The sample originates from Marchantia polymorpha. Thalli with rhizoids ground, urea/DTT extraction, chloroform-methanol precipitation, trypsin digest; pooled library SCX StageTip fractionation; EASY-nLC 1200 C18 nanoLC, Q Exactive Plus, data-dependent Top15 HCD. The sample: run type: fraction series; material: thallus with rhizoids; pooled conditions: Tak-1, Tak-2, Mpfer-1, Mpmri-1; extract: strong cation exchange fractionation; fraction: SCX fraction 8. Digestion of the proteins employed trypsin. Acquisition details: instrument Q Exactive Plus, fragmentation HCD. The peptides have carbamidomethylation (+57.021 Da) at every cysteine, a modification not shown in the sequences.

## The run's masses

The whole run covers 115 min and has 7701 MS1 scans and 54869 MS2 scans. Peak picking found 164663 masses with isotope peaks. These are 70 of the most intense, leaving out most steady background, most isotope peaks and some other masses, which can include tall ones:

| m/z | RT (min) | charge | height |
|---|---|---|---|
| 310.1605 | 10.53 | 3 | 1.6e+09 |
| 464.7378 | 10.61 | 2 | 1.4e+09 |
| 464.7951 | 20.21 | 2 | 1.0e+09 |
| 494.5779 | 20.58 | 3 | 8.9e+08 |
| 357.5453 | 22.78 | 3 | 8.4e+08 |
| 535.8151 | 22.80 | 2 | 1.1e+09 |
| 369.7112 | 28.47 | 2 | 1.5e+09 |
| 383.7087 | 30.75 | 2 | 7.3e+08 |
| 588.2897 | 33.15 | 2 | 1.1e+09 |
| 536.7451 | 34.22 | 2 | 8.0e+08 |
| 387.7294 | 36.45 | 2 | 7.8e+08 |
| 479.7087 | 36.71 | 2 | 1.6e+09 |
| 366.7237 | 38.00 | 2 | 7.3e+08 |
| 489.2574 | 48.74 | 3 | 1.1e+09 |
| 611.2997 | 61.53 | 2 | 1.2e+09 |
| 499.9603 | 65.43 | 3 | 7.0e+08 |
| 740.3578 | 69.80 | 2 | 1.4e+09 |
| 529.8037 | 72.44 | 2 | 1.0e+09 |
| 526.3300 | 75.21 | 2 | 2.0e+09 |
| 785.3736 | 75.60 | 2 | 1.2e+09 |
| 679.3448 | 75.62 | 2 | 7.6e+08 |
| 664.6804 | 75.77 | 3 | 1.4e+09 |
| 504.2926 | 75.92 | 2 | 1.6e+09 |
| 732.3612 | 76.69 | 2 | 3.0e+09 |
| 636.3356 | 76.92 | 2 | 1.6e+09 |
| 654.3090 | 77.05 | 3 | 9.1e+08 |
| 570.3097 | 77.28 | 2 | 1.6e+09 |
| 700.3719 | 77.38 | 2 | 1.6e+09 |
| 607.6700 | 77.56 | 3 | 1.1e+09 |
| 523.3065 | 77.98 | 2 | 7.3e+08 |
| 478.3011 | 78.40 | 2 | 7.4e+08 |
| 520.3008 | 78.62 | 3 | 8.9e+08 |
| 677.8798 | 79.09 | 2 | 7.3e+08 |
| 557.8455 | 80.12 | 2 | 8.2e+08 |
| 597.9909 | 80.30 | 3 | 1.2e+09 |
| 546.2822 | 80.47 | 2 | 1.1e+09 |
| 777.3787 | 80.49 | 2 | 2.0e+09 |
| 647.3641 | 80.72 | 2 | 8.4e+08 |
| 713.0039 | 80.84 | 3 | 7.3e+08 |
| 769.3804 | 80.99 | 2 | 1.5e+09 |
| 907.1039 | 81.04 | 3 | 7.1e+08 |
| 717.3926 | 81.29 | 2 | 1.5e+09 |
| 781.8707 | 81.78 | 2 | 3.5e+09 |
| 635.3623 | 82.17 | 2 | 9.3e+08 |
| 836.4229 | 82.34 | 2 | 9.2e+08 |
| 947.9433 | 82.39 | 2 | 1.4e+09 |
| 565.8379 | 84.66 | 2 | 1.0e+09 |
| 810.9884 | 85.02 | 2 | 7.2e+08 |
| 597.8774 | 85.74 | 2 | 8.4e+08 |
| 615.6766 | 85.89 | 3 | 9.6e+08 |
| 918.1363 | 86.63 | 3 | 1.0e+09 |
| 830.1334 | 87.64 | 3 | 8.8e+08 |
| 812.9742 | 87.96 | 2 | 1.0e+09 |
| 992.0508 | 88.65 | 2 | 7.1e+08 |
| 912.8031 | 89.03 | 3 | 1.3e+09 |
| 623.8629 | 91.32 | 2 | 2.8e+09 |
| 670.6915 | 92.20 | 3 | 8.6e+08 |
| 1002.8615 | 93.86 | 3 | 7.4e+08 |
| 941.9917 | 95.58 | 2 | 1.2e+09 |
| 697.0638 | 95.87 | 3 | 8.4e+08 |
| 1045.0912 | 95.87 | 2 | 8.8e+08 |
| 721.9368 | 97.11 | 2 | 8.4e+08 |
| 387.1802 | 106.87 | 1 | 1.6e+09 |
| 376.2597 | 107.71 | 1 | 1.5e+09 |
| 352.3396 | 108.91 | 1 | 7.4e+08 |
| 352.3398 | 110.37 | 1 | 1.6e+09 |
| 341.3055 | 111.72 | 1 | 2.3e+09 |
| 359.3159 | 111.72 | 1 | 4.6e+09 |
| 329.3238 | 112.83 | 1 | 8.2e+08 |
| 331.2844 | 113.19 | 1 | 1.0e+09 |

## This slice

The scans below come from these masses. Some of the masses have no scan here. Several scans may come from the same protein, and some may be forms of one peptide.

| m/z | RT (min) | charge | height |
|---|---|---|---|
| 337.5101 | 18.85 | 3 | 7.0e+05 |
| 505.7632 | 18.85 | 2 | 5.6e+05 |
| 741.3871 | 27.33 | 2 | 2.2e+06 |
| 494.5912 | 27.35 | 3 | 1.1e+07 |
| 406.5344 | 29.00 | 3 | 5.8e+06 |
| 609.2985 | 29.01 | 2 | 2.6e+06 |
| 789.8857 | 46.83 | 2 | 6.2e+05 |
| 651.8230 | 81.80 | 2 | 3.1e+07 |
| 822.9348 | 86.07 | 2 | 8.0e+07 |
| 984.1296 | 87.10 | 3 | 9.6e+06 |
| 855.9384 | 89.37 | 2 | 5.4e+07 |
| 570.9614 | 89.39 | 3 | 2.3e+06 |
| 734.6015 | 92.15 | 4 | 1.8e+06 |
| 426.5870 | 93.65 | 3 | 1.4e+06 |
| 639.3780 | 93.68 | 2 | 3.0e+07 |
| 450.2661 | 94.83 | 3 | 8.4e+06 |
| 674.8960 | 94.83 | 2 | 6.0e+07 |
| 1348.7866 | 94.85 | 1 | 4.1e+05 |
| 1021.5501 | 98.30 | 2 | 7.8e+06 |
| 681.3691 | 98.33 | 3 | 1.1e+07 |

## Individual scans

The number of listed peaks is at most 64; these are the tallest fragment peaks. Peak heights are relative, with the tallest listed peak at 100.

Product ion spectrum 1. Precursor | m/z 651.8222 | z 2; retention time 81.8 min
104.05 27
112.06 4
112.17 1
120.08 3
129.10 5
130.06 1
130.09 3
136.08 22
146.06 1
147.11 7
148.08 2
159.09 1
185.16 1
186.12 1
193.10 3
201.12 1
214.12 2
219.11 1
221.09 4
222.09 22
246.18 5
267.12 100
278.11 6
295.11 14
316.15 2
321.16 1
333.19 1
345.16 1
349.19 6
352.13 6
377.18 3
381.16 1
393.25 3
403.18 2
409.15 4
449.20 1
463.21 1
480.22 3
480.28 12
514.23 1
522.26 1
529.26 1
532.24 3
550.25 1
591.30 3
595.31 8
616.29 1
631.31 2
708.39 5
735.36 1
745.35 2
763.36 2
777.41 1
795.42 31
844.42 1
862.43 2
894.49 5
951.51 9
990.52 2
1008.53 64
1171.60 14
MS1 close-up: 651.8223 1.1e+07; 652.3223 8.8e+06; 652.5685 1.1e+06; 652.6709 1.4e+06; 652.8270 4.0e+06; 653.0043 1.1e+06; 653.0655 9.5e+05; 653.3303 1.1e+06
Annotation: 147.11 (y1+), 246.18 (y2+), 393.25 (y3+), 480.28 (y4+), 595.31 (y5+), 708.39 (y6+), 795.42 (y7+), 894.49 (y8+), 951.51 (y9+), 1008.53 (y10+), 1171.60 (y11+), 295.11 (b2+), 352.13 (b3+), 409.15 (b4+), 129.10 (y1-H2O+), 130.09 (y1-NH3+), 777.41 (y7-H2O+), 990.52 (y10-H2O+), 267.12 (a2+), 381.16 (a4+), 193.10 (YG-CO internal), 201.12 (SL internal), 214.12 (GGV internal), 221.09 (YG internal), 278.11 (YGG internal), 316.15 (SLD internal), 377.18 (YGGV internal), 403.18 (SLDS internal), 449.20 (DSFV internal), 104.05 (Imm-M), 120.08 (Imm-F), 136.08 (Imm-Y)
Matches:
1. MYGGVSLDSFVK - 99%

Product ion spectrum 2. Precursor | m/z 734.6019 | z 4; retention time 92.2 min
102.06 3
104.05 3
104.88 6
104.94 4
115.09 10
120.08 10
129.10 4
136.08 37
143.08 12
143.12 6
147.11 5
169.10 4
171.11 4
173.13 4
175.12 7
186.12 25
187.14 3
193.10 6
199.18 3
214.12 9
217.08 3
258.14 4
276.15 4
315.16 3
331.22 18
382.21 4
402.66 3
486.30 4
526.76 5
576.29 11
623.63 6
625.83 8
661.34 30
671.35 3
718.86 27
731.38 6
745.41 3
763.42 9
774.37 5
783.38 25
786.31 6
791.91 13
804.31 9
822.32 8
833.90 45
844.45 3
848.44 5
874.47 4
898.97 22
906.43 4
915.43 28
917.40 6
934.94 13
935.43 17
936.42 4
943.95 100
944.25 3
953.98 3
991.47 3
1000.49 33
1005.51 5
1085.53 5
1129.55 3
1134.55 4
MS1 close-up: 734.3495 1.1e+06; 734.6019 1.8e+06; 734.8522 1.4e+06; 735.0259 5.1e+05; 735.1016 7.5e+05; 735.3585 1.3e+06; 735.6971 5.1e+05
Annotation: 175.12 (y1+), 331.22 (y2+), 763.42 (y6+), 382.21 (y6++), 526.76 (y9++), 576.29 (y10++), 625.83 (y11++), 661.34 (y12++), 718.86 (y13++), 783.38 (y14++), 833.90 (y15++), 915.43 (y16++), 943.95 (y17++), 1000.49 (y18++), 143.08 (b2+), 822.32 (b9+), 745.41 (y6-H2O+), 1134.55 (y10-NH3+), 774.37 (y14-H2O++), 906.43 (y16-H2O++), 934.94 (y17-H2O++), 935.43 (y17-NH3++), 991.47 (y18-H2O++), 917.40 (b10-H2O+), 115.09 (a2+), 143.12 (GI-CO internal), 171.11 (GI internal), 217.08 (SE internal), 258.14 (SGI internal), 102.06 (Imm-E), 104.05 (Imm-M), 120.08 (Imm-F), 136.08 (Imm-Y)
Matches:
1. AASETSMSGILGYTEDAVVSSDFIGDRR isolated at M+1 - 99%

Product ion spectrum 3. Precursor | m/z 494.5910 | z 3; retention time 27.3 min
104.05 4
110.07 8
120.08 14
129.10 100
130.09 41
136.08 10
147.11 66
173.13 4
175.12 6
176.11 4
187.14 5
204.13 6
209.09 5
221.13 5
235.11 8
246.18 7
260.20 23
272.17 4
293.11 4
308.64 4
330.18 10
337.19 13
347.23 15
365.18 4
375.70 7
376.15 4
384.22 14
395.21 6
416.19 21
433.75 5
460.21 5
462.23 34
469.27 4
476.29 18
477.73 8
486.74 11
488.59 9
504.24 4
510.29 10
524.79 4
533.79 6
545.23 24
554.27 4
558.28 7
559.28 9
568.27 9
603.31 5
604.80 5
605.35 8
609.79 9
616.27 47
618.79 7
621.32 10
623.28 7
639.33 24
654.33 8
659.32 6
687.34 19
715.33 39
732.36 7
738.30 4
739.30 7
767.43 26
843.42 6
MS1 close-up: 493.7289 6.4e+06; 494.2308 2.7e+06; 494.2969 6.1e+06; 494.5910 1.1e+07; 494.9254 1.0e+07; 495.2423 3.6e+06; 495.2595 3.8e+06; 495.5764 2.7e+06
Annotation: 147.11 (y1+), 246.18 (y2+), 347.23 (y3+), 510.29 (y4+), 639.33 (y5+), 767.43 (y6+), 384.22 (y6++), 433.75 (y7++), 469.27 (y8++), 533.79 (y9++), 416.19 (b4+), 545.23 (b5+), 616.27 (b6+), 308.64 (b6++), 715.33 (b7+), 843.42 (b8+), 486.74 (b9++), 568.27 (b10++), 618.79 (b11++), 129.10 (y1-H2O+), 130.09 (y1-NH3+), 621.32 (y5-H2O+), 375.70 (y6-NH3++), 524.79 (y9-H2O++), 477.73 (b9-H2O++), 609.79 (b11-H2O++), 659.32 (b12-H2O++), 687.34 (a7+), 488.59 (p-H2O+++), 293.11 (EY internal), 136.08 (Imm-Y)
Matches:
1. SRGDEAVKEYTVK - 99%

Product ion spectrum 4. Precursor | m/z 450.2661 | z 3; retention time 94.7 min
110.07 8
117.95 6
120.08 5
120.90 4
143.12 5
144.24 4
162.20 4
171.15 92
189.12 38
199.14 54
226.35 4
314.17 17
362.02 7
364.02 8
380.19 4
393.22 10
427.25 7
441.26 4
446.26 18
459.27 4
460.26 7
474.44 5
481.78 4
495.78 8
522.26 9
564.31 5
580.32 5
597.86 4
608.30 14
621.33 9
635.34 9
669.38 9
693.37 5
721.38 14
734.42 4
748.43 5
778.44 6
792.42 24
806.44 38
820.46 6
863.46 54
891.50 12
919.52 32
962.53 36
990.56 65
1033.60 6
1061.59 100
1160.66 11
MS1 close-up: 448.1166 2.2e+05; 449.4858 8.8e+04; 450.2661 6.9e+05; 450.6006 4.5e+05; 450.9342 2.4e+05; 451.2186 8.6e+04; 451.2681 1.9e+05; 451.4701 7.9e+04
Annotation: 189.12 (y2+), 199.14 (b2+), 314.17 (b3+), 427.25 (b4+), 669.38 (b6+), 806.44 (b7+), 919.52 (b8+), 460.26 (b8++), 990.56 (b9+), 495.78 (b9++), 1061.59 (b10+), 1160.66 (b11+), 171.15 (a2+), 778.44 (a7+), 1033.60 (a10+), 380.19 (IEH internal), 393.22 (HIAA internal), 441.26 (VDLI internal), 110.07 (Imm-H)
Matches:
1. VVDLIEHIAAVVA - 99%

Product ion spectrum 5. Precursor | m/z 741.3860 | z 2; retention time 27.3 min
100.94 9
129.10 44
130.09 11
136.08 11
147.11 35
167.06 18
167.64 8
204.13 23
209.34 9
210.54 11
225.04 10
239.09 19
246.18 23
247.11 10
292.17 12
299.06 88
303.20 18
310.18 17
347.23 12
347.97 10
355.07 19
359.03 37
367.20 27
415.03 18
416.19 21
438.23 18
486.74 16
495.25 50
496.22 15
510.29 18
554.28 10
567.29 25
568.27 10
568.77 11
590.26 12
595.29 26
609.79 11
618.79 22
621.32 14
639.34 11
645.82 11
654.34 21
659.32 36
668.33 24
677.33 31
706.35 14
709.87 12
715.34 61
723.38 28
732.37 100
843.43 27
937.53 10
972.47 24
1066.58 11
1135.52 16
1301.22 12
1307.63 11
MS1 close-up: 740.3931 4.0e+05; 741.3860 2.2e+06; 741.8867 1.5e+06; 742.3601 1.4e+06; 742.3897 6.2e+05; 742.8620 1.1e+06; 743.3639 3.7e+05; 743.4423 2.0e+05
The same neutral mass as scan 3, in a different charge state and at about the same time. Shared peaks include that scan's b9++, b10++, b11++, y1+, y2+, y3+, y4+ and y5+.
Annotation: 147.11 (y1+), 246.18 (y2+), 347.23 (y3+), 510.29 (y4+), 639.34 (y5+), 937.53 (y8+), 1066.58 (y9+), 416.19 (b4+), 715.34 (b7+), 843.43 (b8+), 972.47 (b9+), 486.74 (b9++), 1135.52 (b10+), 568.27 (b10++), 618.79 (b11++), 668.33 (b12++), 129.10 (y1-H2O+), 130.09 (y1-NH3+), 621.32 (y5-H2O+), 609.79 (b11-H2O++), 659.32 (b12-H2O++), 732.37 (p-H2O++), 136.08 (Imm-Y), 568.77 (b10++ 13C)
Matches:
1. SRGDEAVKEYTVK - 99%

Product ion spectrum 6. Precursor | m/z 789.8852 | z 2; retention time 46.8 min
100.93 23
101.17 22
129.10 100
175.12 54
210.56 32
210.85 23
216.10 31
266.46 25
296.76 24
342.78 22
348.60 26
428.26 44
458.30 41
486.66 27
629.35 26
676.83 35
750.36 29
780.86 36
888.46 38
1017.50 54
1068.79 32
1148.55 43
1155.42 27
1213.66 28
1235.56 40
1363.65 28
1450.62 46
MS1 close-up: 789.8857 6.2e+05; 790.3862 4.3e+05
Annotation: 175.12 (y1+), 428.26 (y4+), 888.46 (y8+), 1017.50 (y9+), 1148.55 (y10+), 1235.56 (y11+)
Matches:
1. KSQSMEVETMPGVR - 99%

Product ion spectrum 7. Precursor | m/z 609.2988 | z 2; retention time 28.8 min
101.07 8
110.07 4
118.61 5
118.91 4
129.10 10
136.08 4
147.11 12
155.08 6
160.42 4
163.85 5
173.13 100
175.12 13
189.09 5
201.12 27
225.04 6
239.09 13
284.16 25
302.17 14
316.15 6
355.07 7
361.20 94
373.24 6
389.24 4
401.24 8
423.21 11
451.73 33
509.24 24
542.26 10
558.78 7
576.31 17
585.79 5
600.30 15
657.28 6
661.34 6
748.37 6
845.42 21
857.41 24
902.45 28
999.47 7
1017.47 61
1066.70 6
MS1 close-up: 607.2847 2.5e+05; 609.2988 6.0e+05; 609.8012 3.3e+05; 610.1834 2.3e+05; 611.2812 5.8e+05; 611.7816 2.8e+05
Annotation: 175.12 (y1+), 361.20 (y2+), 661.34 (y5+), 748.37 (y6+), 845.42 (y7+), 423.21 (y7++), 902.45 (y8+), 451.73 (y8++), 1017.47 (y9+), 509.24 (y9++), 558.78 (y10++), 201.12 (b2+), 316.15 (b3+), 857.41 (b9+), 999.47 (y9-H2O+), 173.13 (a2+), 600.30 (p-H2O++), 155.08 (GP internal)
Matches:
1. TVDGPSGKDWR - 99%

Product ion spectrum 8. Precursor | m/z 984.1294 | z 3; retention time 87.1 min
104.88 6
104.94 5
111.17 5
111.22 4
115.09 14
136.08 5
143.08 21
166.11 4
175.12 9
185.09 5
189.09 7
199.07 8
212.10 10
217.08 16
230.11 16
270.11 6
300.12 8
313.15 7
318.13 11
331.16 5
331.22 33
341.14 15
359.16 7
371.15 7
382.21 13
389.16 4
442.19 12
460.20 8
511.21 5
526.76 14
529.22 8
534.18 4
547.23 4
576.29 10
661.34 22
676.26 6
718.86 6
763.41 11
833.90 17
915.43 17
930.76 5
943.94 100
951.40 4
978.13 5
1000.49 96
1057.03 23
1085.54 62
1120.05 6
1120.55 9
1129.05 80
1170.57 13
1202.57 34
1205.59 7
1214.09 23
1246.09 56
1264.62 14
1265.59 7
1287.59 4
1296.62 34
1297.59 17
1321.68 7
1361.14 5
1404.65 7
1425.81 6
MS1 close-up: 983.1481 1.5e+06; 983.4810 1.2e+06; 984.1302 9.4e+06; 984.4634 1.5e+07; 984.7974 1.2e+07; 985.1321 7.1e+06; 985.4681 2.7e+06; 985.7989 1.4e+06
Annotation: 175.12 (y1+), 331.22 (y2+), 166.11 (y2++), 763.41 (y6+), 382.21 (y6++), 526.76 (y9++), 576.29 (y10++), 1321.68 (y12+), 661.34 (y12++), 718.86 (y13++), 833.90 (y15++), 915.43 (y16++), 943.94 (y17++), 1000.49 (y18++), 1057.03 (y19++), 1085.54 (y20++), 1129.05 (y21++), 1202.57 (y22++), 1246.09 (y23++), 1296.62 (y24++), 1361.14 (y25++), 1404.65 (y26++), 143.08 (b2+), 230.11 (b3+), 359.16 (b4+), 460.20 (b5+), 547.23 (b6+), 951.40 (b10+), 1120.05 (y21-H2O++), 1170.57 (y22-CH4SO++), 1214.09 (y23-CH4SO++), 1264.62 (y24-CH4SO++), 212.10 (b3-H2O+), 341.14 (b4-H2O+), 442.19 (b5-H2O+), 529.22 (b6-H2O+), 676.26 (b7-H2O+), 115.09 (a2+), 331.16 (a4+), 978.13 (p-H2O+++), 189.09 (TS internal), 199.07 (SE-H2O internal), 217.08 (SE internal), 300.12 (SET-H2O internal), 318.13 (SET internal), 389.16 (ASET internal), 136.08 (Imm-Y), 1120.55 (y21-H2O++ 13C)
Matches:
1. AASETSM(ox)SGILGYTEDAVVSSDFIGDRR - 99%

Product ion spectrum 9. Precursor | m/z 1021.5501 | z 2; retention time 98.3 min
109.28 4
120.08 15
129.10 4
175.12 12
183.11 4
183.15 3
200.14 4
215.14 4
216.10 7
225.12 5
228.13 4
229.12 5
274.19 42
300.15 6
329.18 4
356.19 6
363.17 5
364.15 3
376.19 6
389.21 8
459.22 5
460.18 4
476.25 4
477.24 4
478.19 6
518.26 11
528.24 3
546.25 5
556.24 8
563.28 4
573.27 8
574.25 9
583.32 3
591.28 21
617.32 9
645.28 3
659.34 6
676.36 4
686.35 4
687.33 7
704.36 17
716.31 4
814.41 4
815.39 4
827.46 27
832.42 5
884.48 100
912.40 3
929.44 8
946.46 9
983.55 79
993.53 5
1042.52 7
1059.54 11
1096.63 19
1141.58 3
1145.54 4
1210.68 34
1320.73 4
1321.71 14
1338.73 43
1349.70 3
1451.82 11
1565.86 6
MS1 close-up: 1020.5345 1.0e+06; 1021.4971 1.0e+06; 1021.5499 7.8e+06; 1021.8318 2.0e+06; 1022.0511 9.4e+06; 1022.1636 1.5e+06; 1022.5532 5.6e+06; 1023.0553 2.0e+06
Annotation: 175.12 (y1+), 274.19 (y2+), 389.21 (y3+), 518.26 (y4+), 617.32 (y5+), 827.46 (y7+), 884.48 (y8+), 983.55 (y9+), 1096.63 (y10+), 1210.68 (y11+), 1338.73 (y12+), 1451.82 (y13+), 1565.86 (y14+), 229.12 (b2+), 376.19 (b3+), 477.24 (b4+), 591.28 (b5+), 704.36 (b6+), 832.42 (b7+), 946.46 (b8+), 1059.54 (b9+), 1320.73 (y12-H2O+), 1321.71 (y12-NH3+), 459.22 (b4-H2O+), 573.27 (b5-H2O+), 574.25 (b5-NH3+), 686.35 (b6-H2O+), 687.33 (b6-NH3+), 814.41 (b7-H2O+), 815.39 (b7-NH3+), 929.44 (b8-NH3+), 1042.52 (b9-NH3+), 1141.58 (b10-NH3+), 563.28 (a5+), 676.36 (a6+), 200.14 (NI-CO internal), 216.10 (TN internal), 228.13 (NI internal), 329.18 (TNI internal), 356.19 (NIQ internal), 363.17 (FTN internal), 364.15 (DFT internal), 476.25 (FTNI internal), 478.19 (DFTN internal), 120.08 (Imm-F)
Matches:
1. IDFTNIQNIVGPIVEDVR - 99%
Another precursor seems to contribute: ELGVPIVM(ox)HDYLTGGFTANTTLAFYCR, 3+, precursor 1021.50. Ions: 300.15 (b3+), 645.28 (y4+), 716.31 (y5+), 1145.54 (y9+)

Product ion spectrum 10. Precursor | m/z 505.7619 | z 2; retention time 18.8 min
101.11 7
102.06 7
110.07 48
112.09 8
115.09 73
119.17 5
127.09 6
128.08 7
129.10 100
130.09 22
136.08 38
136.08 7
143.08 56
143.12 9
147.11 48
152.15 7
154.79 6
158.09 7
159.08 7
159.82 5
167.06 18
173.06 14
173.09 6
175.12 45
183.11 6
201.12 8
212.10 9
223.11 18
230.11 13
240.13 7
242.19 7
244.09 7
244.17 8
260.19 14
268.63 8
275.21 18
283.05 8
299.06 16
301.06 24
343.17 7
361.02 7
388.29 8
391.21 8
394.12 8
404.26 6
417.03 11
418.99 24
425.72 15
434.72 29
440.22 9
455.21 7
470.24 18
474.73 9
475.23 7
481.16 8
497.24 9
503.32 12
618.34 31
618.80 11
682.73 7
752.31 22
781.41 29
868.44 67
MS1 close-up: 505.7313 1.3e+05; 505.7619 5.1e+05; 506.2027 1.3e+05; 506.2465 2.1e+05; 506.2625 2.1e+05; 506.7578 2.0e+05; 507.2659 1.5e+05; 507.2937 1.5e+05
Annotation: 147.11 (y1+), 275.21 (y2+), 388.29 (y3+), 503.32 (y4+), 618.34 (y5+), 781.41 (y6+), 391.21 (y6++), 868.44 (y7+), 434.72 (y7++), 470.24 (y8++), 143.08 (b2+), 230.11 (b3+), 129.10 (y1-H2O+), 130.09 (y1-NH3+), 425.72 (y7-H2O++), 212.10 (b3-H2O+), 115.09 (a2+), 497.24 (p-NH3++), 159.08 (AS internal), 242.19 (IK internal), 394.12 (YDD internal), 101.11 (Imm-K), 136.08 (Imm-Y)
Matches:
1. AASYDDIKK - 99%

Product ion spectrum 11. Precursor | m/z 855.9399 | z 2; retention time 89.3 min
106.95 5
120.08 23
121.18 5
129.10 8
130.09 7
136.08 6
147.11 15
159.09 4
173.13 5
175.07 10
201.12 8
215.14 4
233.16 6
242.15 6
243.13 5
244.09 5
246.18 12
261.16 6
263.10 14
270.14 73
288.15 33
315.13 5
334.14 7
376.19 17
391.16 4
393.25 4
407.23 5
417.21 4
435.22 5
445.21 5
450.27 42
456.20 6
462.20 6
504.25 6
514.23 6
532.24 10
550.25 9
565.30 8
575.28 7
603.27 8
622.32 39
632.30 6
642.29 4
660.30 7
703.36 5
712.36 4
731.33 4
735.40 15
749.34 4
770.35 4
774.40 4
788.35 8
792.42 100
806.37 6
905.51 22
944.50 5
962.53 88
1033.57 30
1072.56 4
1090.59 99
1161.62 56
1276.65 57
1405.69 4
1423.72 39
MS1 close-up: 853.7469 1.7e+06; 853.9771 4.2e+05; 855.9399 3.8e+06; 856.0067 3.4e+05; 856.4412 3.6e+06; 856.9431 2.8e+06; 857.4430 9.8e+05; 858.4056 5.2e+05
Annotation: 147.11 (y1+), 246.18 (y2+), 393.25 (y3+), 450.27 (y4+), 565.30 (y5+), 622.32 (y6+), 735.40 (y7+), 792.42 (y8+), 905.51 (y9+), 962.53 (y10+), 1033.57 (y11+), 1090.59 (y12+), 1161.62 (y13+), 1276.65 (y14+), 1423.72 (y15+), 712.36 (y15++), 175.07 (b2+), 288.15 (b3+), 435.22 (b4+), 550.25 (b5+), 749.34 (b8+), 806.37 (b9+), 129.10 (y1-H2O+), 130.09 (y1-NH3+), 703.36 (y15-H2O++), 270.14 (b3-H2O+), 417.21 (b4-H2O+), 532.24 (b5-H2O+), 603.27 (b6-H2O+), 660.30 (b7-H2O+), 731.33 (b8-H2O+), 788.35 (b9-H2O+), 407.23 (a4+), 173.13 (SI-CO internal), 201.12 (SI internal), 233.16 (IF-CO internal), 242.15 (AGI internal), 244.09 (DAG internal), 261.16 (IF internal), 263.10 (FD internal), 315.13 (DAGA internal), 334.14 (FDA internal), 376.19 (IFD internal), 391.16 (FDAG internal), 120.08 (Imm-F)
Matches:
1. SSIFDAGAGIGLGDGFVK - 99%

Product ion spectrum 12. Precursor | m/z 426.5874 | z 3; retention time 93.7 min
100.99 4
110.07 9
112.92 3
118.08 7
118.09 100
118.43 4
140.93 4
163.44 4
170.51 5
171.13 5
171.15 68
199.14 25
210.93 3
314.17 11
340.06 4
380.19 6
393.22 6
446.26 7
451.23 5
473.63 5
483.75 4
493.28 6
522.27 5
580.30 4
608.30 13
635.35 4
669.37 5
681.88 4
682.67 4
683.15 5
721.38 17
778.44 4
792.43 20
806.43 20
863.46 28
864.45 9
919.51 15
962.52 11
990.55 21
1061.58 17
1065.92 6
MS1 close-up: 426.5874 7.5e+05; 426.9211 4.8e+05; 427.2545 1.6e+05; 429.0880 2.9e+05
Relative to scan 4, the neutral mass is about 71.04 Da lighter. Shared peaks include scan 4's b2+, b3+, b6+, b7+, b8+, b9+ and b10+. Shifted by that mass: scan 4's y2+ to 118.09 (y1+ here).
Annotation: 118.09 (y1+), 199.14 (b2+), 314.17 (b3+), 669.37 (b6+), 806.43 (b7+), 919.51 (b8+), 990.55 (b9+), 1061.58 (b10+), 171.15 (a2+), 778.44 (a7+), 380.19 (IEH internal), 393.22 (HIAA internal), 493.28 (LIEH internal), 110.07 (Imm-H)
Matches:
1. VVDLIEHIAAVV - 99%

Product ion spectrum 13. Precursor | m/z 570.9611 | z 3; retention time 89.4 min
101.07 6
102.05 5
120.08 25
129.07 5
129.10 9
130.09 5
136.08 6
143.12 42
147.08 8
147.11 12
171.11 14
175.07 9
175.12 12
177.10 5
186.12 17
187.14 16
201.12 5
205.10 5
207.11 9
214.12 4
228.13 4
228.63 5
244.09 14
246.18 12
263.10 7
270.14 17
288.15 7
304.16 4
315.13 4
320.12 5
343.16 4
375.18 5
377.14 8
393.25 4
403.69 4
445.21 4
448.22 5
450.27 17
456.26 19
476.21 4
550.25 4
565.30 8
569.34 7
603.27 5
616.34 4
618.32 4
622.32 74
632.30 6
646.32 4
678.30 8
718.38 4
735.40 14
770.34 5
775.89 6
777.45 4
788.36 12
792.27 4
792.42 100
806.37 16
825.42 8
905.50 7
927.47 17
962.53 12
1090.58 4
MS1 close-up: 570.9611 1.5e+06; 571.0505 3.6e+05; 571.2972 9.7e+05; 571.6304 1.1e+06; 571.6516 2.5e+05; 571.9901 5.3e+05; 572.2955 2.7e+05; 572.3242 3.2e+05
Same neutral mass as scan 11, at another charge and at about the same time. Shared peaks include scan 11's y4+, y5+, y6+, y7+, y8+, y9+, y10+ and y12+.
Annotation: 147.11 (y1+), 246.18 (y2+), 393.25 (y3+), 450.27 (y4+), 565.30 (y5+), 622.32 (y6+), 735.40 (y7+), 792.42 (y8+), 905.50 (y9+), 962.53 (y10+), 1090.58 (y12+), 175.07 (b2+), 288.15 (b3+), 550.25 (b5+), 678.30 (b7+), 806.37 (b9+), 129.10 (y1-H2O+), 130.09 (y1-NH3+), 718.38 (y7-NH3+), 270.14 (b3-H2O+), 603.27 (b6-H2O+), 788.36 (b9-H2O+), 147.08 (a2+), 101.07 (AG-CO internal), 129.07 (AG internal), 143.12 (GI-CO internal), 171.11 (GI internal), 177.10 (GF-CO internal), 201.12 (SI internal), 205.10 (GF internal), 228.13 (GIG internal), 244.09 (DAG internal), 263.10 (FD internal), 304.16 (GFV internal), 315.13 (DAGA internal), 320.12 (DGF internal), 343.16 (GLGD internal), 377.14 (GDGF internal), 120.08 (Imm-F)
Matches:
1. SSIFDAGAGIGLGDGFVK - 99%

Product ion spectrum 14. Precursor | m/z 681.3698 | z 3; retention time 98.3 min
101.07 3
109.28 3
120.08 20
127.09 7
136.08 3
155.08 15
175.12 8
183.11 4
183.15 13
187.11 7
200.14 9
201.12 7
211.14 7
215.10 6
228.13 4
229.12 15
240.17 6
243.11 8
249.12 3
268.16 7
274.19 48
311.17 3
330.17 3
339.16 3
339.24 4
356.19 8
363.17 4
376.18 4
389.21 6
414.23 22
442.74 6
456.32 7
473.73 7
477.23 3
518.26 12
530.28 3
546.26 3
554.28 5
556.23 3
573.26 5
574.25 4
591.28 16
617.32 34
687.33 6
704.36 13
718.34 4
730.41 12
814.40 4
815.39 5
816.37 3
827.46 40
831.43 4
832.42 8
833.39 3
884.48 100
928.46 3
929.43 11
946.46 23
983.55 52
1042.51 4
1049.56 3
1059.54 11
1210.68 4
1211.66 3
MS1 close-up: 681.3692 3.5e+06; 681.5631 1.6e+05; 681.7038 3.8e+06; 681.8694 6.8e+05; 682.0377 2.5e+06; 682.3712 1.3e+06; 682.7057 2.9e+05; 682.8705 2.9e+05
The same neutral mass as scan 9, at another charge and at about the same time. Recurring here: scan 9's y2+, y3+, y4+, y5+, y7+, y8+, y9+ and y11+.
Annotation: 175.12 (y1+), 274.19 (y2+), 389.21 (y3+), 518.26 (y4+), 617.32 (y5+), 730.41 (y6+), 827.46 (y7+), 414.23 (y7++), 884.48 (y8+), 442.74 (y8++), 983.55 (y9+), 1210.68 (y11+), 229.12 (b2+), 376.18 (b3+), 477.23 (b4+), 591.28 (b5+), 704.36 (b6+), 832.42 (b7+), 946.46 (b8+), 1059.54 (b9+), 573.26 (b5-H2O+), 574.25 (b5-NH3+), 687.33 (b6-NH3+), 814.40 (b7-H2O+), 815.39 (b7-NH3+), 928.46 (b8-H2O+), 929.43 (b8-NH3+), 1042.51 (b9-NH3+), 201.12 (a2+), 127.09 (GP-CO internal), 155.08 (GP internal), 183.15 (PI-CO internal), 187.11 (DV-CO internal), 200.14 (NI-CO internal), 211.14 (PI internal), 215.10 (DV internal), 228.13 (NI internal), 243.11 (QN internal), 249.12 (FT internal), 268.16 (GPI internal), 356.19 (NIQ internal), 363.17 (FTN internal), 554.28 (PIVED internal), 101.07 (Imm-Q), 120.08 (Imm-F)
Matches:
1. IDFTNIQNIVGPIVEDVR - 99%

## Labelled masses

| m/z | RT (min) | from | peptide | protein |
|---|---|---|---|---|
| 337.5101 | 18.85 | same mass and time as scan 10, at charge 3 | AASYDDIKK | Glyceraldehyde-3-phosphate dehydrogenase (A0A176W3A2) |
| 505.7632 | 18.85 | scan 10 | AASYDDIKK | Glyceraldehyde-3-phosphate dehydrogenase (A0A176W3A2) |
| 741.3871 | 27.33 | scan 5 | SRGDEAVKEYTVK | histidinol dehydrogenase (A0A176VQ93) |
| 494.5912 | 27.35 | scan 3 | SRGDEAVKEYTVK | histidinol dehydrogenase (A0A176VQ93) |
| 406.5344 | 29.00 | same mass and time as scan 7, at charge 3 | TVDGPSGKDWR | Glyceraldehyde-3-phosphate dehydrogenase (A0A176W3A2) |
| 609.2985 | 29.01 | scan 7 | TVDGPSGKDWR | Glyceraldehyde-3-phosphate dehydrogenase (A0A176W3A2) |
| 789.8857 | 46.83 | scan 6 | KSQSMEVETMPGVR | histidinol dehydrogenase (A0A176VQ93) |
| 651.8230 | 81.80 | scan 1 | MYGGVSLDSFVK | histidinol dehydrogenase (A0A176VQ93) |
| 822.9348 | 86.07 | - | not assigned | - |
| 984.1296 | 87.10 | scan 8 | AASETSM(ox)SGILGYTEDAVVSSDFIGDRR | Glyceraldehyde-3-phosphate dehydrogenase (A0A176W3A2) |
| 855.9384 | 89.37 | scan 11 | SSIFDAGAGIGLGDGFVK | Glyceraldehyde-3-phosphate dehydrogenase (A0A176W3A2) |
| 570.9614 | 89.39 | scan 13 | SSIFDAGAGIGLGDGFVK | Glyceraldehyde-3-phosphate dehydrogenase (A0A176W3A2) |
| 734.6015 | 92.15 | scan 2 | AASETSMSGILGYTEDAVVSSDFIGDRR isolated at M+1 | Glyceraldehyde-3-phosphate dehydrogenase (A0A176W3A2) |
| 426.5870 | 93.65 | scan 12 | VVDLIEHIAAVV | Glyceraldehyde-3-phosphate dehydrogenase (A0A176W3A2) |
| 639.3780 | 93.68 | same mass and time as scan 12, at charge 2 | VVDLIEHIAAVV | Glyceraldehyde-3-phosphate dehydrogenase (A0A176W3A2) |
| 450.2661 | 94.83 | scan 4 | VVDLIEHIAAVVA | Glyceraldehyde-3-phosphate dehydrogenase (A0A176W3A2) |
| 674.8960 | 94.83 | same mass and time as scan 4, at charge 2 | VVDLIEHIAAVVA | Glyceraldehyde-3-phosphate dehydrogenase (A0A176W3A2) |
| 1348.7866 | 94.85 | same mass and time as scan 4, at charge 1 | VVDLIEHIAAVVA | Glyceraldehyde-3-phosphate dehydrogenase (A0A176W3A2) |
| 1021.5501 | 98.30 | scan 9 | IDFTNIQNIVGPIVEDVR | histidinol dehydrogenase (A0A176VQ93) |
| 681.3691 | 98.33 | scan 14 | IDFTNIQNIVGPIVEDVR | histidinol dehydrogenase (A0A176VQ93) |

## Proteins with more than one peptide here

- Scans 1, 3, 5, 6, 9 and 14: 4 peptides of histidinol dehydrogenase (AXG93_1175s1450, A0A176VQ93). These scans cover residues 244-274, 319-332 and 613-624 of its 670 residues.
- Scans 2, 4, 7, 8, 10, 11, 12 and 13: 6 peptides of Glyceraldehyde-3-phosphate dehydrogenase (AXG93_4666s1030, A0A176W3A2). These scans cover residues 279-289, 344-352, 356-401 and 416-428 of its 433 residues.